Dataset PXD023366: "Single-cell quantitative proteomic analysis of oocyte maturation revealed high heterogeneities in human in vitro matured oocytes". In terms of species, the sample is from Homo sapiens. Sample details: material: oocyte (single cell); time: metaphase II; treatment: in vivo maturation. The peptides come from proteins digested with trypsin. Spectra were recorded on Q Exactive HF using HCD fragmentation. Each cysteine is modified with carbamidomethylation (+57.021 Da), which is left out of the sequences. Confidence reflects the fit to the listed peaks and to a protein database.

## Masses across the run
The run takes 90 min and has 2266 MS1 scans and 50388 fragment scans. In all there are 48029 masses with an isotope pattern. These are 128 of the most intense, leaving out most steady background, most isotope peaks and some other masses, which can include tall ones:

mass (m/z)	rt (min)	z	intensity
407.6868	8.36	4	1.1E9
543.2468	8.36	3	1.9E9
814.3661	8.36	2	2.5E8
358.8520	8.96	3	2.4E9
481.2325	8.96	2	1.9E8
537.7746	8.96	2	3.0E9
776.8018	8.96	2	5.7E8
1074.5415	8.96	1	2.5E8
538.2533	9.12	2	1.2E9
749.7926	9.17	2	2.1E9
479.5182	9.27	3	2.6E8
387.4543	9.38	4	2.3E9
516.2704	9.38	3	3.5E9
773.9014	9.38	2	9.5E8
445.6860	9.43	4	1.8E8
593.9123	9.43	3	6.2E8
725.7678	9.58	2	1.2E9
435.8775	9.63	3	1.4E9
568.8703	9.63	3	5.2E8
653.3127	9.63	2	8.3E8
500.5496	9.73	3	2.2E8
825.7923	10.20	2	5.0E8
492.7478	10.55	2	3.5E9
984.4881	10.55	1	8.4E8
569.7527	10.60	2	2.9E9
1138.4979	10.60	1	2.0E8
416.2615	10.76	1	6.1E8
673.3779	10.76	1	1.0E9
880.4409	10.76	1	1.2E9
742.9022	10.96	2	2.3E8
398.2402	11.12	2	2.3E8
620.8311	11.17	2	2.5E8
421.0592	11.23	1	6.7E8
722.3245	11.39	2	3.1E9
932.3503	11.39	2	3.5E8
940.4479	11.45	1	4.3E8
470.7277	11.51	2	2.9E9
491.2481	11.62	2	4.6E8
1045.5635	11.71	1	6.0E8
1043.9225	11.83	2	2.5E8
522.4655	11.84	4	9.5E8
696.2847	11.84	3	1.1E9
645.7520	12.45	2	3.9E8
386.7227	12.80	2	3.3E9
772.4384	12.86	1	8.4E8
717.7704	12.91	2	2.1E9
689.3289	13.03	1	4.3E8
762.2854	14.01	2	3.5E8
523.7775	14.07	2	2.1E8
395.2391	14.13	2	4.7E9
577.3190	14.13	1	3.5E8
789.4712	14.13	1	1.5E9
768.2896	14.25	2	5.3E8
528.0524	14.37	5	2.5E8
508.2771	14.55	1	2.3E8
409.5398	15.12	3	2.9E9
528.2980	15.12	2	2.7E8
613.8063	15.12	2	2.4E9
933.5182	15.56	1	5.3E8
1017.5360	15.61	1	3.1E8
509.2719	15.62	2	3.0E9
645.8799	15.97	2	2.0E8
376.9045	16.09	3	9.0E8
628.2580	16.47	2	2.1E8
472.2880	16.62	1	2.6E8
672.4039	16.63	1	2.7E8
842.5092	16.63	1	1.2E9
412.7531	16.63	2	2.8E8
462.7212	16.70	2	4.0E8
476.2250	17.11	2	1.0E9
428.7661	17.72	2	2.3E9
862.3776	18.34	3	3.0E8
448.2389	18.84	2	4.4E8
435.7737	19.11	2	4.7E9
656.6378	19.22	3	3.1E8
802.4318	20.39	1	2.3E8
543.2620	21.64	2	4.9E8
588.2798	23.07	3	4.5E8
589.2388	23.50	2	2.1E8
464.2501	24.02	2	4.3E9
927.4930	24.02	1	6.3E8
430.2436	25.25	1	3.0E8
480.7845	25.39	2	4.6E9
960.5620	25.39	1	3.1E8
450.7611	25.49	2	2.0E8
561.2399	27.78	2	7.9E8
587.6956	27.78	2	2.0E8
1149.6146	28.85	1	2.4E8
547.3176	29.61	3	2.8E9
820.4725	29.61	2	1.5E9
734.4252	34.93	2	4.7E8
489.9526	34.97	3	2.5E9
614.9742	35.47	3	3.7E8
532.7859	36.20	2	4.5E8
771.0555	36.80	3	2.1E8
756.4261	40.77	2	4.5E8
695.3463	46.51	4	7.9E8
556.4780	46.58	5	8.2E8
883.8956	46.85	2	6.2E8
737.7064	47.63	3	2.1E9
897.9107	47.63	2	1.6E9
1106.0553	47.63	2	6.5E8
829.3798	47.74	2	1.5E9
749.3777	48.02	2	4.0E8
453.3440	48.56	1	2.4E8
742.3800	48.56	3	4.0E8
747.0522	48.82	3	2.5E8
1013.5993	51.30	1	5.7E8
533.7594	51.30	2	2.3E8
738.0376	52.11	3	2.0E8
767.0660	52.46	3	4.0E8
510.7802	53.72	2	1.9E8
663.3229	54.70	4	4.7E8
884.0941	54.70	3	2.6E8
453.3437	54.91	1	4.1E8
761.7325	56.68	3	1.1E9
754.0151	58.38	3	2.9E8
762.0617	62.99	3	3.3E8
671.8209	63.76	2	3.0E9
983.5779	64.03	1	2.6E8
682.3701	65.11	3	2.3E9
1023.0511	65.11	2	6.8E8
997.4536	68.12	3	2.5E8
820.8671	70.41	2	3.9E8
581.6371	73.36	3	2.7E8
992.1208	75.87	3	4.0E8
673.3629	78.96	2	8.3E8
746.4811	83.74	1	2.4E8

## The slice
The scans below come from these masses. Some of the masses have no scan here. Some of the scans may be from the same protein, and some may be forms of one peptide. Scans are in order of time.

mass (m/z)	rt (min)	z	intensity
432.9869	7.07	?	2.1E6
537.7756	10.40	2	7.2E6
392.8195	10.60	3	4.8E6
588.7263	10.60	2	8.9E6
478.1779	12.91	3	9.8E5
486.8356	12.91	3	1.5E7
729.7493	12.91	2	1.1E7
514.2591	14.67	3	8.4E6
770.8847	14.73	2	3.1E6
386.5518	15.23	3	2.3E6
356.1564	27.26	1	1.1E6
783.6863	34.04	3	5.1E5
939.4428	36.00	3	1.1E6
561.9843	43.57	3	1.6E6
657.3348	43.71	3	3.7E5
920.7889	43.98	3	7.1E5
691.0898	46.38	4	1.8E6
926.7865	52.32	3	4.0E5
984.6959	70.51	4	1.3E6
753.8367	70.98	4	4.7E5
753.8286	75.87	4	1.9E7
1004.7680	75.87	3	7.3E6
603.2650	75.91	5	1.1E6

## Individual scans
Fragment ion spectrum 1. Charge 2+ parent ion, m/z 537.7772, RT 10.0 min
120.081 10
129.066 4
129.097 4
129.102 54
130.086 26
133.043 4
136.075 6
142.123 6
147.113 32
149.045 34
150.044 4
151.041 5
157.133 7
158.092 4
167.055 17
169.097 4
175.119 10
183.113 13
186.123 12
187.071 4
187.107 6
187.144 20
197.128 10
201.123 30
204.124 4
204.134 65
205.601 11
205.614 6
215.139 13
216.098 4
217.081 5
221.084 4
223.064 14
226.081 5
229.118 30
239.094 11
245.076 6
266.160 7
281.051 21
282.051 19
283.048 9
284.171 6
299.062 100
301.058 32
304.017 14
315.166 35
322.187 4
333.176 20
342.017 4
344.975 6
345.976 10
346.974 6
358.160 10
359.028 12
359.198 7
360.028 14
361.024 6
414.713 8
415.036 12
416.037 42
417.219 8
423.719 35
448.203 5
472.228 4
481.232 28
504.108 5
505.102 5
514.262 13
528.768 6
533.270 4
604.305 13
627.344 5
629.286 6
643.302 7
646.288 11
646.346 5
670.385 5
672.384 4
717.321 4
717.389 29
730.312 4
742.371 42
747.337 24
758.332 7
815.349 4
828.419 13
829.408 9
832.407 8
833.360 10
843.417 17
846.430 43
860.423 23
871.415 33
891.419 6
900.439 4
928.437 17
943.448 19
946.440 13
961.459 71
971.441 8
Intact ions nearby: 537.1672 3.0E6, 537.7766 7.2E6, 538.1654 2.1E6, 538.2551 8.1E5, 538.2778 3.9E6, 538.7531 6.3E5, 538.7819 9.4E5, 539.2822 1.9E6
First choice: LDELRDEGK
Conf.: near certain, 99%
Other candidates: none found
From: Albumin (ALB, P02768)
Annotation: y8 (961.459) | y2 (204.134) | y1-H2O (129.102) | y7 (846.430) | b6 (742.371) | y3-H2O (315.166) | y7++ (423.719) | b7 (871.415) | y1 (147.113) | b2 (229.118) | a2 (201.123) | y6 (717.389) | y8++ (481.232) | y1-NH3 (130.086) | y3 (333.176) | y8-H2O (943.448) | a7 (843.417) | b8 (928.437) | y7-H2O (828.419) | int DELR (514.262) | y5 (604.305) | y2-H2O (186.123) | b3 (358.160) | y7-NH3 (829.408) | y7-H2O++ (414.713) | y6++ (359.198) | int DE (245.076) | precursor-H2O++ (528.768) | y2-NH3 (187.107) | int DE-CO (217.081) | b5 (627.344) | y4 (448.203) | y8-H2O++ (472.228) | int EG (187.071) | a8 (900.439)

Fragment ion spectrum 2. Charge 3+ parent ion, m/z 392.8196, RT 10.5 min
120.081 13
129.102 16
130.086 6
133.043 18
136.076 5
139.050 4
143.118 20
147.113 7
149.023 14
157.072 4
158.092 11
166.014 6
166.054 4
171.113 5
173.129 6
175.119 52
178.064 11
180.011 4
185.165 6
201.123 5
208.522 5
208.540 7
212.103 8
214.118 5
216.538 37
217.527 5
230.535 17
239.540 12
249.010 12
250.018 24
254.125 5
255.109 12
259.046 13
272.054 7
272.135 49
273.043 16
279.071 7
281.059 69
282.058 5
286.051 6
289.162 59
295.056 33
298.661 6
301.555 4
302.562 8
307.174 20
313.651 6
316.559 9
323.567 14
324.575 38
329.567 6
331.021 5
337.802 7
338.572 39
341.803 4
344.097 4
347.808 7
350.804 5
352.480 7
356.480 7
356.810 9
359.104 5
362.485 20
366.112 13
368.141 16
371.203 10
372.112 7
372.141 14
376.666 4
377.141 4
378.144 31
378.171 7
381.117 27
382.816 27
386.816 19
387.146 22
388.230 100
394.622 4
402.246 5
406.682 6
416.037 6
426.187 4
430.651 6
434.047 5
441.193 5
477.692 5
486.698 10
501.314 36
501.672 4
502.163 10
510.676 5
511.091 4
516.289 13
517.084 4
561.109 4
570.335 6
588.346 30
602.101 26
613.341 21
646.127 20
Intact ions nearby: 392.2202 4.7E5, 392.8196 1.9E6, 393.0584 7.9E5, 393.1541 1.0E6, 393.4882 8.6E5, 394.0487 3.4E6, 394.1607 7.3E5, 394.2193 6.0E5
First choice: CCTESLVNR with a calcium ion in place of two protons (+37.947 Da); the site is not settled
Conf.: very likely, 90%
Other candidates: none found
From: Albumin (ALB, P02768)
Annotation: y3 (388.230) | y2 (289.162) | y1 (175.119) | y2-NH3 (272.135) | y4 (501.314) | y5 (588.346) | precursor-NH3+++ (387.146) | precursor-H2O+++ (386.816) | a1 (133.043) | y1-NH3 (158.092) | y3-NH3 (371.203) | y6++ (378.171) | y5-H2O (570.335)

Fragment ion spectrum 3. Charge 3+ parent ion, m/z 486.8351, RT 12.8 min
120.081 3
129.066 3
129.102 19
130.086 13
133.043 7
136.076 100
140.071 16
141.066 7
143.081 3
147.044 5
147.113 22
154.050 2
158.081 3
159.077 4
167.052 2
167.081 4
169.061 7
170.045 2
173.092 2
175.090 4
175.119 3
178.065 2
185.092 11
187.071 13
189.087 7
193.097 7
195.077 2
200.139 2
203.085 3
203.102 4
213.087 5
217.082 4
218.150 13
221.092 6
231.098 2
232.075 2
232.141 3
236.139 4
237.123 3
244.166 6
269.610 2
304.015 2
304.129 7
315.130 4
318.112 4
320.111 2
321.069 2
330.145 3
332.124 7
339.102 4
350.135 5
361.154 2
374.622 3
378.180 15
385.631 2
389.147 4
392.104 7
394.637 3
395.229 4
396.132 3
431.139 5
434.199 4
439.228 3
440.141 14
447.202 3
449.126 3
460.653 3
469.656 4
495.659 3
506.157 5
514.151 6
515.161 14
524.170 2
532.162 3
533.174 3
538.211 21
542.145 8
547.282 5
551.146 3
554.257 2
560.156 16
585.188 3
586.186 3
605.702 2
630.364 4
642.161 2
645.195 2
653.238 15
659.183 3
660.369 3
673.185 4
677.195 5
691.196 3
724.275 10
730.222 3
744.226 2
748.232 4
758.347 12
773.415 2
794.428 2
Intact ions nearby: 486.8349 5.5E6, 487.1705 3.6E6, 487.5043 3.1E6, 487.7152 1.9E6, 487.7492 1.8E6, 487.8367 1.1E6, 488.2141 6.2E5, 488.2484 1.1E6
First choice: ETYGEMADCCAK with an aluminium ion in place of three protons (+23.958 Da); the site is not settled
Conf.: very likely, 90%
Other candidates: none found
From: Albumin (ALB, P02768)
Annotation: imm(Y) (136.076) | y1 (147.113) | y4 (538.211) | y1-H2O (129.102) | y3 (378.180) | y7++ (440.141) | y1-NH3 (130.086) | y2 (218.150) | int CCA (392.104) | int YGE-H2O (332.124) | imm(C(cam)) (133.043) | y5 (677.195) | b2-H2O (213.087) | y7-H2O++ (431.139) | int YGE (350.135) | int GEMA (389.147) | y6 (748.232) | a2 (203.102) | y5++ (339.102) | int GEM (318.112) | y9++ (533.174) | y6++ (374.622) | y5-H2O (659.183) | y6-H2O (730.222) | y8-H2O++ (495.659) | y3-NH3 (361.154) | y9-H2O++ (524.170) | y2-H2O (200.139) | y4++ (269.610) | b2 (231.098) | y10-H2O++ (605.702)

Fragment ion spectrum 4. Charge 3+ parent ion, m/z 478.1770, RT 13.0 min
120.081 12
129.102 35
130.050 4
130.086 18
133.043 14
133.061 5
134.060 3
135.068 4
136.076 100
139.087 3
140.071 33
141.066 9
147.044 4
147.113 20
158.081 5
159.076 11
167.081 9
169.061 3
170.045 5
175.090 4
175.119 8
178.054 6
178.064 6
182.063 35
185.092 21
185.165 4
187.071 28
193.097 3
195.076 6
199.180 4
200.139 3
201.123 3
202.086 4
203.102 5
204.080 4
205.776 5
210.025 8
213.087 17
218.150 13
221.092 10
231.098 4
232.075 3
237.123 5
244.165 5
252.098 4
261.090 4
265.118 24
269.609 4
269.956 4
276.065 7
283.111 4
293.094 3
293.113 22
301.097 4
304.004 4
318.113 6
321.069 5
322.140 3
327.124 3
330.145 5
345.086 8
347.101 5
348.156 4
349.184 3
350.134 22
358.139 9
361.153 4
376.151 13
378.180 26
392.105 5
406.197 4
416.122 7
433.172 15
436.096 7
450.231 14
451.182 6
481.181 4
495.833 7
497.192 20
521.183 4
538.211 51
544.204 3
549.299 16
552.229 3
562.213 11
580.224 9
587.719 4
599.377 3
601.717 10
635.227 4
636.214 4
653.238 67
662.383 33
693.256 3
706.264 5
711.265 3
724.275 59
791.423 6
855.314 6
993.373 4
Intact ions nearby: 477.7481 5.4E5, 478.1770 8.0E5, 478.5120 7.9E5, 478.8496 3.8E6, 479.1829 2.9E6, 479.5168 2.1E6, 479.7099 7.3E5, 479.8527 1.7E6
First choice: not identified

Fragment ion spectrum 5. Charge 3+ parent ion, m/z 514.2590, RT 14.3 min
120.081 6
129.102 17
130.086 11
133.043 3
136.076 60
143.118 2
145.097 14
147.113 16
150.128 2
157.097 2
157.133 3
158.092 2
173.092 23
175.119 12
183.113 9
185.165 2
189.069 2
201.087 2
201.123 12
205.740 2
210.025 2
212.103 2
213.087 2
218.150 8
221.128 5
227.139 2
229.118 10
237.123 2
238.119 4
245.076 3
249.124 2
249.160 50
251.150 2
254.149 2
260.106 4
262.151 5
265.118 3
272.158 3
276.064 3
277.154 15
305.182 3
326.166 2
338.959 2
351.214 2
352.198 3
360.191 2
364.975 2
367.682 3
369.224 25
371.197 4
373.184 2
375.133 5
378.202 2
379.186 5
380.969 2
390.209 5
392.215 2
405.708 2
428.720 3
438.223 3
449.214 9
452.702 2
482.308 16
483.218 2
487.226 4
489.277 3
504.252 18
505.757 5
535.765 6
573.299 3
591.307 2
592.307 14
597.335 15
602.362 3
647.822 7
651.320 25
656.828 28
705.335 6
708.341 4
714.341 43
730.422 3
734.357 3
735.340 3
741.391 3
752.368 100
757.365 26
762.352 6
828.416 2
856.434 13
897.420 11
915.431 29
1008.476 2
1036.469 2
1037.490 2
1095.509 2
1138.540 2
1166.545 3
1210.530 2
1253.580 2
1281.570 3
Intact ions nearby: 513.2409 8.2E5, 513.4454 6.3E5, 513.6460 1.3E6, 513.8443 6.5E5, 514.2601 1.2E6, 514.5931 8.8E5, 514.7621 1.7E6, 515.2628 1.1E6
Compared with scan 1, this peptide measures about 466.22 Da heavier. Recurring here: that scan's b2 and y1. Shifted by that mass, divided by the ion's charge: scan 1's y6++ to 592.307 (y11++ here), y7++ to 656.828 (y12++ here), y8++ to 714.341 (y13++ here).
First choice: LDELRDEGKASSAK, carrying a sodium ion in place of a proton (+21.982 Da) at an undetermined site
Conf.: very likely, 90%
Other candidates: none found
From: Albumin (ALB, P02768)
Annotation: y13++ (714.341) | y12++ (656.828) | y1-H2O (129.102) | y1 (147.113) | y11++ (592.307) | a2 (201.123) | y1-NH3 (130.086) | b2 (229.118) | y2 (218.150) | y12-H2O++ (647.822) | y13-H2O++ (705.335) | y10++ (535.765) | y3 (305.182) | y12+++ (438.223) | y4 (392.215)

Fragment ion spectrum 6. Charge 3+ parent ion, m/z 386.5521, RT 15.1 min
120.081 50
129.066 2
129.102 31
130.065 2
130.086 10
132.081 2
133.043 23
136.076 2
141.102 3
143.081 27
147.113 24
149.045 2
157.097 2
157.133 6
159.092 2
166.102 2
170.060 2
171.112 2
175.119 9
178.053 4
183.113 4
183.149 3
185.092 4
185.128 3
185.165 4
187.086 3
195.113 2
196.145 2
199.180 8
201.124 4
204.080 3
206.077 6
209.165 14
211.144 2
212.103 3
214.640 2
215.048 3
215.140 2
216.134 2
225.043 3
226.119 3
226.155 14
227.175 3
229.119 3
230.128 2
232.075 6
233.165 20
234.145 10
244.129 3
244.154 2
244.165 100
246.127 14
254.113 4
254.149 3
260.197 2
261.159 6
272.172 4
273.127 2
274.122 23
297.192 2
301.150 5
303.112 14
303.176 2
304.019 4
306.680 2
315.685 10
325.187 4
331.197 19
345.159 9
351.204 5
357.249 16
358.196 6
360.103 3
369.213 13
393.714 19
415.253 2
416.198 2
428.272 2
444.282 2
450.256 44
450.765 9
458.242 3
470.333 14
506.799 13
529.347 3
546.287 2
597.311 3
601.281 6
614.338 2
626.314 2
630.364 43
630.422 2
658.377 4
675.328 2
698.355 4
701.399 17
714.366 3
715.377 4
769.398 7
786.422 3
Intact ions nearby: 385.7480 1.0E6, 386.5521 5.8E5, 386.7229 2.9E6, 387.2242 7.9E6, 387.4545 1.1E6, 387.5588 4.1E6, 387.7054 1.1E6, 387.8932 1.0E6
First choice: AADKAACLLPK
Conf.: near certain, 99%
Other candidates: none found
From: Albumin (ALB, P02768)
Annotation: y2 (244.165) | y5 (630.364) | y1-H2O (129.102) | b2 (143.081) | y1 (147.113) | imm(C(cam)) (133.043) | y6 (701.399) | y3 (357.249) | y2-H2O (226.155) | y4 (470.333) | int AAC (303.112) | y5++ (315.685) | y1-NH3 (130.086) | int ACL (345.159) | y6++ (351.204) | b4-NH3++ (185.092) | int ACLL (458.242) | int AACL (416.198)

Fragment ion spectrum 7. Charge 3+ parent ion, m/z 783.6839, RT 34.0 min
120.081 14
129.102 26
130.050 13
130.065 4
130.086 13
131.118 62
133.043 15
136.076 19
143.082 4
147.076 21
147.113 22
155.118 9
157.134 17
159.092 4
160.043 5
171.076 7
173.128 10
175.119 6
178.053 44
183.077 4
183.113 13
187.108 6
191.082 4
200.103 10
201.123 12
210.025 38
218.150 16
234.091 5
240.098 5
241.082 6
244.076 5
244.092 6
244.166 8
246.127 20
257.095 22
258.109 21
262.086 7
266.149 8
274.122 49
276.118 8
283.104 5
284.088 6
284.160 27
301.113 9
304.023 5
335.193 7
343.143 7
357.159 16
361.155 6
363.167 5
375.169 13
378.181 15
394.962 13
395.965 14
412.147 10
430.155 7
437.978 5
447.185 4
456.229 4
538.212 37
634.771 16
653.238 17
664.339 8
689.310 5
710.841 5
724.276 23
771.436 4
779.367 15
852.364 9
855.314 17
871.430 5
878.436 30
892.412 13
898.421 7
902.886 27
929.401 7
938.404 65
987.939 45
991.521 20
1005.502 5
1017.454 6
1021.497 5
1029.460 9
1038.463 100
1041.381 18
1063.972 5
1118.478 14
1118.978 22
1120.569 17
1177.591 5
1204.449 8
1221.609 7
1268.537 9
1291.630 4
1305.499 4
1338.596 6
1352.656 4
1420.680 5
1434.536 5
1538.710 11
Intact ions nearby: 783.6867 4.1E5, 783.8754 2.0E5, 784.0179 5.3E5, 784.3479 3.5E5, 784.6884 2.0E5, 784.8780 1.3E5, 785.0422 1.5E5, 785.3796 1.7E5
Against scan 3, the neutral mass is about 890.55 Da heavier. Recurring here: scan 3's y1, y2, y3 and y4.
First choice: LCTVATLRETYGEMADCCAK
Conf.: near certain, 99%
Other candidates: none found
From: Albumin (ALB, P02768)
Annotation: y18++ (1038.463) | y16++ (938.404) | b2 (274.122) | y17++ (987.939) | y4 (538.212) | y15++ (902.886) | y1-H2O (129.102) | y6 (724.276) | y1 (147.113) | y19++ 13C (1118.978) | a2 (246.127) | imm(Y) (136.076) | y9 (1041.381) | y7 (855.314) | y5 (653.238) | y2 (218.150) | b3-H2O (357.159) | imm(C(cam)) (133.043) | y3 (378.181) | y19++ (1118.478) | y1-NH3 (130.086) | b3 (375.169) | y2-NH3 (201.123) | y14++ (852.364) | y18-H2O++ (1029.460) | y10 (1204.449) | int CT (262.086) | y16-H2O++ (929.401) | y3-NH3 (361.155) | int CT-H2O (244.076) | int CT-CO (234.091) | y12 (1434.536) | y11 (1305.499) | b4-H2O (456.229) | b11-NH3 (1291.630)

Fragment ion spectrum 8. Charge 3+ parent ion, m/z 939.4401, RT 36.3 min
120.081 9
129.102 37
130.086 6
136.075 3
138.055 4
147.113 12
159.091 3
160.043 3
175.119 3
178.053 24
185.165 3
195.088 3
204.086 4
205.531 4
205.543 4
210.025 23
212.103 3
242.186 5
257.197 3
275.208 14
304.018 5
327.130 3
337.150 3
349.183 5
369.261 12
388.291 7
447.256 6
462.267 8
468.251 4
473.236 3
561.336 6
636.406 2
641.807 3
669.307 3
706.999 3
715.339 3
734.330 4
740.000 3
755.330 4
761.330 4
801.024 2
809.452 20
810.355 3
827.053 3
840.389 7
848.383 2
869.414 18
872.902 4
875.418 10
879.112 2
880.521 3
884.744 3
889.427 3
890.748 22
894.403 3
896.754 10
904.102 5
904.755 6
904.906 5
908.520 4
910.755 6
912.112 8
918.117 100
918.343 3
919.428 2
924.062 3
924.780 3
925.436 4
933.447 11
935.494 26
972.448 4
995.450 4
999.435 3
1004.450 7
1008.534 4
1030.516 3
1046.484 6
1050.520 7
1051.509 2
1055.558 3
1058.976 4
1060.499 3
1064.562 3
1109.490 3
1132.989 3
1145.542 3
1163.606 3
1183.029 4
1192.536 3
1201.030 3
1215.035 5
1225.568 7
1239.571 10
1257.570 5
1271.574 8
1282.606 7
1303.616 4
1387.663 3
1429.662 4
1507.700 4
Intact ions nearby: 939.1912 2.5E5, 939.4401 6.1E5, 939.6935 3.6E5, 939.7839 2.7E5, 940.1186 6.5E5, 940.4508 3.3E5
First choice: LVRPEVDVMCTAFHDNEETFLKK + a calcium ion in place of two protons (+37.947 Da) (site open)
Conf.: toss-up, 40%
Other candidates: none found
From: Albumin (ALB, P02768), if the peptide is right
Annotation: y1-H2O (129.102) | b7 (809.452) | y2 (275.208) | y1 (147.113) | b3 (369.261) | precursor-H2O+++ (933.447) | imm(F) (120.081) | y3 (388.291) | y1-NH3 (130.086) | b8 (908.520) | y8 (1008.534) | a2 (185.165) | y2-H2O (257.197) | a8 (880.521) | y5 (636.406)

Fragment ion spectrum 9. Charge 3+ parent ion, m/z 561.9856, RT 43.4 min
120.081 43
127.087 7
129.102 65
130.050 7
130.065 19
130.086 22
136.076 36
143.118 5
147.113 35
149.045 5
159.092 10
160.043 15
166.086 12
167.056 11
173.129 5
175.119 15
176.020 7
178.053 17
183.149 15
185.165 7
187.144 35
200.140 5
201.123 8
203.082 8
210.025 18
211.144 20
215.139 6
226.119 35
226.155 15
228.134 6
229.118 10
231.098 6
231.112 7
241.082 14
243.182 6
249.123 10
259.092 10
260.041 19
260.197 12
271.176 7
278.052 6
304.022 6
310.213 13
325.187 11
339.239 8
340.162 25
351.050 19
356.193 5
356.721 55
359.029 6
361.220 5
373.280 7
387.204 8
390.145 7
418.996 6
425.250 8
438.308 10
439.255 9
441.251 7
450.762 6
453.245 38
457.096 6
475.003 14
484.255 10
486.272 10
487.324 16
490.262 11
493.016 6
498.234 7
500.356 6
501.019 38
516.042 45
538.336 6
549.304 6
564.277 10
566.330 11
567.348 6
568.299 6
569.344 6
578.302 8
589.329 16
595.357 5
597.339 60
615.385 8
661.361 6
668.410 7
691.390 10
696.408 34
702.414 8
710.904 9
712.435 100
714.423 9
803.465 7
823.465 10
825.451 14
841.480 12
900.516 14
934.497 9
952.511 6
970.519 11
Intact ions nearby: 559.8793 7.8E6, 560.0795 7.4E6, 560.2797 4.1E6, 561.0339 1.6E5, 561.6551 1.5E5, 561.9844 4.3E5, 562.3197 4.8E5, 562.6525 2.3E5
First choice: EFKPLVEEPQNLIK
Conf.: near certain, 99%
Other candidates: none found
From: Albumin (ALB, P02768)
Annotation: y6 (712.435) | y1-H2O (129.102) | b5-H2O (597.339) | y6++ (356.721) | imm(F) (120.081) | int PQNL (453.245) | y1 (147.113) | y3++ (187.144) | b6-H2O (696.408) | int PQN (340.162) | y1-NH3 (130.086) | y4 (487.324) | b7-H2O (825.451) | int PLV (310.213) | y2 (260.197) | y7 (841.480) | y8 (970.519) | int PQNLI (566.330) | int KPLV (438.308) | b4-H2O (484.255) | a2 (249.123) | y7-H2O (823.465) | int PLVE (439.255) | b6 (714.423) | b3-H2O (387.204) | int KPL (339.239) | y5 (615.385) | y3 (373.280) | int PLVEE (568.299) | y8-H2O (952.511) | int QNL (356.193)

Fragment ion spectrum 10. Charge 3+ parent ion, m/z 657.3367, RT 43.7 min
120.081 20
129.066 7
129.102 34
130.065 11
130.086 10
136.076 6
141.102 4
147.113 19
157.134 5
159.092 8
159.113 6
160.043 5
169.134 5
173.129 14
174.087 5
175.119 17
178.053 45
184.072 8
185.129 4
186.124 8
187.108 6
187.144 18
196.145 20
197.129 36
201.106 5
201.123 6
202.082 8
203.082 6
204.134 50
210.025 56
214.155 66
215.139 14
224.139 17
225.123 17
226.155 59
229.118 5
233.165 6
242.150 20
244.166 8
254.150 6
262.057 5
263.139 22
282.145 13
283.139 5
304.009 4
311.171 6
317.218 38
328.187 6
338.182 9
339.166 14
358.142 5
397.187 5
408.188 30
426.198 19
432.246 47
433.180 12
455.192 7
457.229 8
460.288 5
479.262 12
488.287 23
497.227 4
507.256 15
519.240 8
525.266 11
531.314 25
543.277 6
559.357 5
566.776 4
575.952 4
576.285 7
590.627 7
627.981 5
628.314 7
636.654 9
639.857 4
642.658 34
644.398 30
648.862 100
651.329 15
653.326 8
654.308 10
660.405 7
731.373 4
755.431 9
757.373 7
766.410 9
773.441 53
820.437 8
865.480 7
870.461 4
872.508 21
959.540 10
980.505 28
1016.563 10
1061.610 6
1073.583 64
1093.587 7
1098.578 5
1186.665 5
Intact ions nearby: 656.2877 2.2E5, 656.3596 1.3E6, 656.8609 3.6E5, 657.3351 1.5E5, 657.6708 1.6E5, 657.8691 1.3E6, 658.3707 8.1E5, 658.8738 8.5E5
First choice: SLHTLFGDKLCTVATLR plus a potassium ion in place of a proton (+37.956 Da), site not determined
Conf.: toss-up, 40%
Other candidates: none found
From: Albumin (ALB, P02768), if the peptide is right
Annotation: y9++ (531.314) | imm(F) (120.081) | y1 (175.119) | precursor-H2O+++ (651.329) | a2 (173.129) | b3 (338.182) | y7 (820.437) | y3-H2O++ (186.124) | b9++ (519.240) | y15+++ (590.627) | b8++ (455.192) | y6 (660.405) | y9 (1061.610) | b2 (201.123) | y5 (559.357) | y4 (460.288) | b10-H2O++ (566.776)

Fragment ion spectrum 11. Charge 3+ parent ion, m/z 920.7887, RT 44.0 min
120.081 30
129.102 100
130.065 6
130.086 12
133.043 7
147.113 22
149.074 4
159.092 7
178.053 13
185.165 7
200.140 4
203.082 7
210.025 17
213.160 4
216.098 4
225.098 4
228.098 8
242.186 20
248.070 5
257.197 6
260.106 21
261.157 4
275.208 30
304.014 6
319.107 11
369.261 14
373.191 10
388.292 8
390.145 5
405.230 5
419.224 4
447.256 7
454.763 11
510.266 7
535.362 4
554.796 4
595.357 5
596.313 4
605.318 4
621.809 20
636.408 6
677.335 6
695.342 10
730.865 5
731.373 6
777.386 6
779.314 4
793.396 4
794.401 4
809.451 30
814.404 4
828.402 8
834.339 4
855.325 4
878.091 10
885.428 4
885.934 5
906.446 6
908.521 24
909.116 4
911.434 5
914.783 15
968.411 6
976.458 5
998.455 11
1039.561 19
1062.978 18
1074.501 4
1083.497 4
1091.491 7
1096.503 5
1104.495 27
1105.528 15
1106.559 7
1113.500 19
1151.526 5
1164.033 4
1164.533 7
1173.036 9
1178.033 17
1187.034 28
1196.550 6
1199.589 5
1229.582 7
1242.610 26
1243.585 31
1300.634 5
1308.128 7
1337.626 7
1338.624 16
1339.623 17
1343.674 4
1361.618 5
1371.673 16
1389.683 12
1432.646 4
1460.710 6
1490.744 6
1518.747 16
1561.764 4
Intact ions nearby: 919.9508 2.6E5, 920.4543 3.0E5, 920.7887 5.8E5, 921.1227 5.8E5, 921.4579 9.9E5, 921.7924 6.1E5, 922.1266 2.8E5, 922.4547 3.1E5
First choice: LVRPEVDVMCTAFHDNE(-h2o)ETFLKK
Conf.: toss-up, 40%
Other candidates: LVRPEVDVMCTAFHD(-h2o)NEETFLKK - toss-up, 40%; LVRPEVDVMCTAFHDNEE(-h2o)TFLKK - long shot, 5%
From: Albumin (ALB, P02768)
Annotation, taking the likeliest candidate: y1-H2O (129.102) | b21++ (1243.585) | b7 (809.451) | imm(F) (120.081) | y2 (275.208) | b20++ (1187.034) | b19-H2O++ (1104.495) | y10 (1242.610) | b8 (908.521) | y1 (147.113) | int LK (242.186) | y10++ (621.809) | b9 (1039.561) | b19++ (1113.500) | b18++ (1062.978) | b20-H2O++ (1178.033) | b13 (1518.747) | b12 (1371.673) | precursor-H2O+++ (914.783) | b3 (369.261) | y11 (1389.683) | y1-NH3 (130.086) | b8++ (454.763) | b17++ (998.455) | y11++ (695.342) | b14++ (828.402) | y3 (388.292) | imm(C(cam)) (133.043) | a2 (185.165) | y5 (636.408) | y2-H2O (257.197) | a13 (1490.744) | y12 (1460.710) | y20++ (1196.550) | b12-H2O++ (677.335) | b10 (1199.589) | b7++ (405.230) | y16++ (976.458) | b5 (595.357) | y12++ (730.865) | b11 (1300.634) | y4 (535.362) | y18-H2O++ (1074.501) | y18++ (1083.497) | y13 (1561.764) | b2 (213.160) | a12 (1343.674)

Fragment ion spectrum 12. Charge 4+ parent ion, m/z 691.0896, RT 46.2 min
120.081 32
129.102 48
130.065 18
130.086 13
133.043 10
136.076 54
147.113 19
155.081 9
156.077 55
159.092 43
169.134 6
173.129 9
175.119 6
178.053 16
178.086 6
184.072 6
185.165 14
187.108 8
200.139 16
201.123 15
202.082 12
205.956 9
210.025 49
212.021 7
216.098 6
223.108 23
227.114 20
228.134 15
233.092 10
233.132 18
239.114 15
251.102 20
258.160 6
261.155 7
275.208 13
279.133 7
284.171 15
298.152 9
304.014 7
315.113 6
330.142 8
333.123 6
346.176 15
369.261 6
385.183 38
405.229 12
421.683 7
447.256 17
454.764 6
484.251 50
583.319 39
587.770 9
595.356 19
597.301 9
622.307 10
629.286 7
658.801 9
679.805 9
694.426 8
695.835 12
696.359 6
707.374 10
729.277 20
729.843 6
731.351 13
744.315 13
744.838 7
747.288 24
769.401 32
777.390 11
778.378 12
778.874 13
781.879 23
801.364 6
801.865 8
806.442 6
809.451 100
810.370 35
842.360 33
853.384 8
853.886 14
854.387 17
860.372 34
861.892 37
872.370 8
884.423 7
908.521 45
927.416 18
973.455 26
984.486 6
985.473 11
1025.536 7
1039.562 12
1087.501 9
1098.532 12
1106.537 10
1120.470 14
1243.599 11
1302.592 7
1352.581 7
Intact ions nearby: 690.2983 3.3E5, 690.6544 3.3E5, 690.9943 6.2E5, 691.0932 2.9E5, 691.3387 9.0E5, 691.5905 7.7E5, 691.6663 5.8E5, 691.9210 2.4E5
First choice: LVRPEVDVMCTAFHDN(-nh3)EETFLKK
Conf.: likely, 65%
Other candidates: none found
From: Albumin (ALB, P02768), if the peptide is right
Annotation: b7 (809.451) | y1-H2O (129.102) | b8 (908.521) | y14++ (861.892) | imm(F) (120.081) | y13++ (781.879) | y1 (147.113) | b5 (595.356) | y15++ (927.416) | y14-NH3++ 13C2 (854.387) | a2 (185.165) | y14-NH3++ 13C (853.886) | y2 (275.208) | y12++ (731.351) | y1-NH3 (130.086) | b7++ (405.229) | b9 (1039.562) | y11++ (695.835) | y10 (1243.599) | y10++ (622.307) | y9 (1106.537) | imm(C(cam)) (133.043) | b6 (694.426) | y14-NH3++ (853.384) | b3 (369.261) | b8++ (454.764) | int CTA (333.123) | int CTA-H2O (315.113)

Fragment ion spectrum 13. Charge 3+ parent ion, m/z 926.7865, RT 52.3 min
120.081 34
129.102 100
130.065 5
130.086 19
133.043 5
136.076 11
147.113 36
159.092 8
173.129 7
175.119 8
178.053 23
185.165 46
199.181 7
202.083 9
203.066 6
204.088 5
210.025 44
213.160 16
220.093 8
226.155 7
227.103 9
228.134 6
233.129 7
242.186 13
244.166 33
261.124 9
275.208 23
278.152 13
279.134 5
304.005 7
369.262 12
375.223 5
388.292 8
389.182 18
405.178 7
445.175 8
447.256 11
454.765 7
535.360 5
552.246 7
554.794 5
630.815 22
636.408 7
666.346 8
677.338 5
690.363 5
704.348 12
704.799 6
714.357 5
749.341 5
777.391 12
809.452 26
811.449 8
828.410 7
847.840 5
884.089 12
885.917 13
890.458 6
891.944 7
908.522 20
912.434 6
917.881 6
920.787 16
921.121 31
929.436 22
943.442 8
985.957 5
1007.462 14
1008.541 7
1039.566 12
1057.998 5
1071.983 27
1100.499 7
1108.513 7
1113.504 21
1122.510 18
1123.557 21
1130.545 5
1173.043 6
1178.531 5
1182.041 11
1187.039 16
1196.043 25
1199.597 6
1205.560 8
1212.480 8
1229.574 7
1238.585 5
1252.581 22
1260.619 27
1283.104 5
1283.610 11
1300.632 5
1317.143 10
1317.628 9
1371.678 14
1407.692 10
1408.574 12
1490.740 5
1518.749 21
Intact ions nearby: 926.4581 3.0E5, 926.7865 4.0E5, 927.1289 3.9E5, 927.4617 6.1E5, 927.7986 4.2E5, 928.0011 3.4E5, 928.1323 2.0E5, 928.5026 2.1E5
First choice: LVRPEVDVMCTAFHDNEETFLKK
Conf.: very likely, 90%
Other candidates: none found
From: Albumin (ALB, P02768)
Annotation: y1-H2O (129.102) | a2 (185.165) | y1 (147.113) | imm(F) (120.081) | precursor-NH3+++ (921.121) | y10 (1260.619) | b18++ (1071.983) | b7 (809.452) | b20++ (1196.043) | y2 (275.208) | y10++ (630.815) | b21++ (1252.581) | b19-H2O++ (1113.504) | y9 (1123.557) | b13 (1518.749) | b8 (908.522) | y1-NH3 (130.086) | b19++ (1122.510) | b20-H2O++ (1187.039) | b2 (213.160) | precursor-H2O+++ (920.787) | b17++ (1007.462) | b12 (1371.678) | int LK (242.186) | b15++ (885.917) | y11++ (704.348) | b3 (369.262) | b9 (1039.566) | y21++ (1283.610) | y11 (1407.692) | int PE (227.103) | y20++ (1205.560) | y3 (388.292) | b8++ (454.765) | y5 (636.408) | y8 (1008.541) | b14++ (828.410) | b10 (1199.597) | y4 (535.360) | imm(C(cam)) (133.043) | b11 (1300.632) | b12-H2O++ (677.338)

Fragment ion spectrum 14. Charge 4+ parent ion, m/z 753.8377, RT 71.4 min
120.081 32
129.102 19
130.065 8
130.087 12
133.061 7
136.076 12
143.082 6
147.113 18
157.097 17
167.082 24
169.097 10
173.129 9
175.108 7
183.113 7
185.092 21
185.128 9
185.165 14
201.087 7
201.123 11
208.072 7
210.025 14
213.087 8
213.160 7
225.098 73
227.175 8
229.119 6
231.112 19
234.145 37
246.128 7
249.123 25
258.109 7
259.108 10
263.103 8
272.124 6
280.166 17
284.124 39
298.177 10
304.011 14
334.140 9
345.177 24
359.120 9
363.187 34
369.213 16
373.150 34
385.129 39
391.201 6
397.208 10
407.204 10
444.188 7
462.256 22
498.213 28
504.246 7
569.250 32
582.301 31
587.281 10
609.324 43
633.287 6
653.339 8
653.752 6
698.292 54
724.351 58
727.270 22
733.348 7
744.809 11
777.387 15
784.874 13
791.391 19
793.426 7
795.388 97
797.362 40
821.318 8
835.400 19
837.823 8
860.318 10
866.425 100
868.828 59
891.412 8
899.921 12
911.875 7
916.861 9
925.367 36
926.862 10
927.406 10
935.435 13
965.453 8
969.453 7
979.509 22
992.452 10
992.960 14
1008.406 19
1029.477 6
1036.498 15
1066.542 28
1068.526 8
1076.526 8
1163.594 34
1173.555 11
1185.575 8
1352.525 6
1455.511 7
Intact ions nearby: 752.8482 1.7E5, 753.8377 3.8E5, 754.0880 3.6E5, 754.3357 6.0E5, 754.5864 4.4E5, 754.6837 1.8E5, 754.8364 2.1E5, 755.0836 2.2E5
First choice: SHCIAEVENDEM(ox)PADLPSLAADFVESK and a sodium ion in place of a proton (+21.982 Da), position not fixed by the fragments
Conf.: very likely, 90%
Other candidates: none found
From: Albumin (ALB, P02768)
Annotation: y8 (866.425) | y7 (795.388) | b2 (225.098) | b15++ (868.828) | y6 (724.351) | b6 (698.292) | y5 (609.324) | b7 (797.362) | int PAD (284.124) | b3 (385.129) | y2 (234.145) | b16++ (925.367) | y3 (363.187) | y11 (1163.594) | imm(F) (120.081) | b5 (569.250) | y11++ (582.301) | y10 (1066.542) | b4 (498.213) | y3-H2O (345.177) | int PS-H2O (167.082) | y4 (462.256) | b12++ (727.270) | y9 (979.509) | int PS (185.092) | b18-H2O++ (1008.406) | y1-H2O (129.102) | y1 (147.113) | int PS-CO (157.097) | int LPS-H2O (280.166) | int PSLA (369.213) | y1-NH3 (130.087) | int SL (201.123) | int PA (169.097) | int PADL (397.208) | b15-NH3++ (860.318) | int LPS (298.177) | int ADF (334.140) | b16-NH3++ (916.861) | int IA (185.128) | int SL-CO (173.129) | int NDE (359.120) | int DF (263.103) | int AE (201.087) | int AAD (258.109) | int SL-H2O (183.113) | b11++ (653.752) | int EV (229.119) | int AA (143.082)

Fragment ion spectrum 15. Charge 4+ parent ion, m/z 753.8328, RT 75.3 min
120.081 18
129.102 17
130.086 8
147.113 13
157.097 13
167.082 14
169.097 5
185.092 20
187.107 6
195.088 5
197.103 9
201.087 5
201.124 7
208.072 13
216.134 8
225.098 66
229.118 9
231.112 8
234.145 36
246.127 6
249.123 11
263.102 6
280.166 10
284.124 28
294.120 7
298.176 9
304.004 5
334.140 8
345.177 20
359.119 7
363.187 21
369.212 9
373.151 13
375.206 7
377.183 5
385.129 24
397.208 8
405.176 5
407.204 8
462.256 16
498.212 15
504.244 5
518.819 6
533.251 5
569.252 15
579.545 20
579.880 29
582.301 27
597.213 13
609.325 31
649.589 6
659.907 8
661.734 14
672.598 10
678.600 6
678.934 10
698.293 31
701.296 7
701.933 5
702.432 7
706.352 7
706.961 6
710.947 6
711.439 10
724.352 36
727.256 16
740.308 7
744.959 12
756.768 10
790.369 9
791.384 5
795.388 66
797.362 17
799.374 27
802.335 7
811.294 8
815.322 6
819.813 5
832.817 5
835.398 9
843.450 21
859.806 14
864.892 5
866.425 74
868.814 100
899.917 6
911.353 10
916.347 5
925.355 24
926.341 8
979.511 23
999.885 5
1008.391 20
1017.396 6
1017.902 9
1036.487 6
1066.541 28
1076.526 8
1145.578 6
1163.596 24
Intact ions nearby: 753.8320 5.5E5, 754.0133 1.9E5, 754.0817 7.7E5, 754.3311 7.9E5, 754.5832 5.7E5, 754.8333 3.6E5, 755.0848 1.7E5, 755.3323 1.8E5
Same precursor as scan 14, but 4 min later. A modification may sit on another residue here, which would move the fragments between the two sites. The peaks in common include scan 14's y5, y6, y7, y8, y9, y10, y11 and y11++.
First choice: SHCIAEVENDEMPADLPSLAADFVESK with a potassium ion in place of a proton (+37.956 Da); the site is not settled
Conf.: very likely, 90%
Other candidates: none found
From: Albumin (ALB, P02768)
Annotation: b15++ (868.814) | y8 (866.425) | y7 (795.388) | b2 (225.098) | y2 (234.145) | y6 (724.352) | y5 (609.325) | b6 (698.293) | y10 (1066.541) | int PAD (284.124) | y11++ (582.301) | y11 (1163.596) | b16++ (925.355) | b3 (385.129) | y9 (979.511) | y3 (363.187) | y3-H2O (345.177) | int PS (185.092) | b18-H2O++ (1008.391) | imm(F) (120.081) | b7 (797.362) | y1-H2O (129.102) | y4 (462.256) | b12++ (727.256) | b5 (569.252) | b4 (498.212) | int PS-H2O (167.082) | b11++ (661.734) | b15-H2O++ (859.806) | int PS-CO (157.097) | b10++ (597.213) | y1 (147.113) | int LPS-H2O (280.166) | int PSLA (369.212) | a2 (197.103) | int EV (229.118) | b18++ 13C (1017.902) | int LPS (298.176) | int PADL (397.208) | y2-H2O (216.134) | y1-NH3 (130.086) | int ADF (334.140) | int SL (201.124) | int NDE (359.119) | int DF (263.102) | y11-H2O (1145.578) | b18++ (1017.396) | int AADF (405.176) | int PA (169.097) | b16-H2O++ (916.347) | int AE (201.087)

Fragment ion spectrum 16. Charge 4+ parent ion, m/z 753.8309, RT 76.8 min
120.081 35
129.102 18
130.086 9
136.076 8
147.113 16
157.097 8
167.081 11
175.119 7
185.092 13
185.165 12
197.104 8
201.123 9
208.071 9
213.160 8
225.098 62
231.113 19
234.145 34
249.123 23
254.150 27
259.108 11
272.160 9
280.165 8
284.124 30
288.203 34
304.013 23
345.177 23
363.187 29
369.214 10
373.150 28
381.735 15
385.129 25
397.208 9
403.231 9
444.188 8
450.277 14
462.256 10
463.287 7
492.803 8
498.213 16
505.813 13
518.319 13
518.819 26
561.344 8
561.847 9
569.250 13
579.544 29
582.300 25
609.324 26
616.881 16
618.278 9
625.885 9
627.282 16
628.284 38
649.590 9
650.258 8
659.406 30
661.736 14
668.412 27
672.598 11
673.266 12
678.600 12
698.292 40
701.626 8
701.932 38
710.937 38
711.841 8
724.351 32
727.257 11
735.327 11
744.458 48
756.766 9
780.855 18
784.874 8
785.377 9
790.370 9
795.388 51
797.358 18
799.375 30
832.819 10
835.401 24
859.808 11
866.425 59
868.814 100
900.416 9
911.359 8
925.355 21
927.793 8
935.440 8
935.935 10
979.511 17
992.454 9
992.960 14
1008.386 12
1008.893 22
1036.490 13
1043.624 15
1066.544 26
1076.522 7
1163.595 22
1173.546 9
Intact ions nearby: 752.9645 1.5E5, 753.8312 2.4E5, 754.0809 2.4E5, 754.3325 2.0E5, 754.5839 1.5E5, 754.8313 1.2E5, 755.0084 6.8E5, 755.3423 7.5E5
Same precursor as scan 15. A modification may sit on another residue here, which would move the fragments between the two sites. Recurring here: that scan's y5, y6, y7, y8, y9, y10, y11 and y11++.
First choice: SHCIAEVENDEMPADLPSLAADFVESK with a calcium ion in place of two protons (+37.947 Da); the site is not settled
Conf.: very likely, 90%
Other candidates: none found
From: Albumin (ALB, P02768)
Annotation: b15++ (868.814) | b2 (225.098) | y8 (866.425) | y7 (795.388) | b6 (698.292) | imm(F) (120.081) | y2 (234.145) | y6 (724.351) | int PAD (284.124) | y3 (363.187) | int SLA-H2O (254.150) | y10 (1066.544) | y5 (609.324) | b3 (385.129) | y11++ (582.300) | y3-H2O (345.177) | y11 (1163.595) | b18-NH3++ (1008.893) | b16++ (925.355) | b7 (797.358) | y1-H2O (129.102) | y9 (979.511) | y1 (147.113) | b4 (498.213) | b11++ (661.736) | int PS (185.092) | b5 (569.250) | b18-H2O++ (1008.386) | b12++ (727.257) | b15-H2O++ (859.808) | int PS-H2O (167.081) | int PSLA (369.214) | y4 (462.256) | int PADL (397.208) | int SLA (272.160) | int SL (201.123) | y1-NH3 (130.086) | a2 (197.104) | int PS-CO (157.097)

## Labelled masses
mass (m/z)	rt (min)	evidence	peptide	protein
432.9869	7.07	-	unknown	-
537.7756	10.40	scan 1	LDELRDEGK	ALB
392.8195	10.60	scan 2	CCTESLVNR with a calcium ion in place of two protons (+37.947 Da); the site is not settled	ALB
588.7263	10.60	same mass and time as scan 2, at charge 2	CCTESLVNR, carrying a calcium ion in place of two protons (+37.947 Da) at an undetermined site	ALB
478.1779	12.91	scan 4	unknown	-
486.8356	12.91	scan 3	ETYGEMADCCAK, carrying an aluminium ion in place of three protons (+23.958 Da) at an undetermined site	ALB
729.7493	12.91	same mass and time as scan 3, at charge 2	ETYGEMADCCAK with an aluminium ion in place of three protons (+23.958 Da) (unlocalised)	ALB
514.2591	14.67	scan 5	LDELRDEGKASSAK + a sodium ion in place of a proton (+21.982 Da) (site open)	ALB
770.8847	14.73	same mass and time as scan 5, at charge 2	LDELRDEGKASSAK with a sodium ion in place of a proton (+21.982 Da); the site is not settled	ALB
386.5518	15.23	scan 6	AADKAACLLPK	ALB
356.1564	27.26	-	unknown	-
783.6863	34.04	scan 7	LCTVATLRETYGEMADCCAK	ALB
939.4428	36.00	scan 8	LVRPEVDVMCTAFHDNEETFLKK and a calcium ion in place of two protons (+37.947 Da), position not fixed by the fragments (only a guess)	ALB, if the peptide is right
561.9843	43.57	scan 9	EFKPLVEEPQNLIK	ALB
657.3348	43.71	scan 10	SLHTLFGDKLCTVATLR + a potassium ion in place of a proton (+37.956 Da) (site open) (only a guess)	ALB, if the peptide is right
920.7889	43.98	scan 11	LVRPEVDVMCTAFHDNE(-h2o)ETFLKK (site uncertain)	ALB
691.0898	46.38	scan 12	LVRPEVDVMCTAFHDN(-nh3)EETFLKK (uncertain)	ALB, if the peptide is right
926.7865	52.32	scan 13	LVRPEVDVMCTAFHDNEETFLKK	ALB
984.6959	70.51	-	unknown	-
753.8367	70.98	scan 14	SHCIAEVENDEM(ox)PADLPSLAADFVESK + a sodium ion in place of a proton (+21.982 Da) (site open)	ALB
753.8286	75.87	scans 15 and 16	SHCIAEVENDEMPADLPSLAADFVESK, carrying a potassium ion in place of a proton (+37.956 Da) at an undetermined site	ALB
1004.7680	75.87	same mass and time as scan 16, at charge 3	SHCIAEVENDEMPADLPSLAADFVESK with a calcium ion in place of two protons (+37.947 Da); the site is not settled	ALB
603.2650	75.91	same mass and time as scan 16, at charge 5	SHCIAEVENDEMPADLPSLAADFVESK plus a calcium ion in place of two protons (+37.947 Da), site not determined	ALB

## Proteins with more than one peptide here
- Scans 1, 2, 3, 5, 6, 7, 9, 11, 13, 14, 15 and 16: 9 peptides of Albumin (ALB, P02768). These scans cover residues 98-117, 139-161, 195-219, 311-337, 400-413 and 500-508 of its 609 residues. Scans 8, 10 and 12 may belong here too.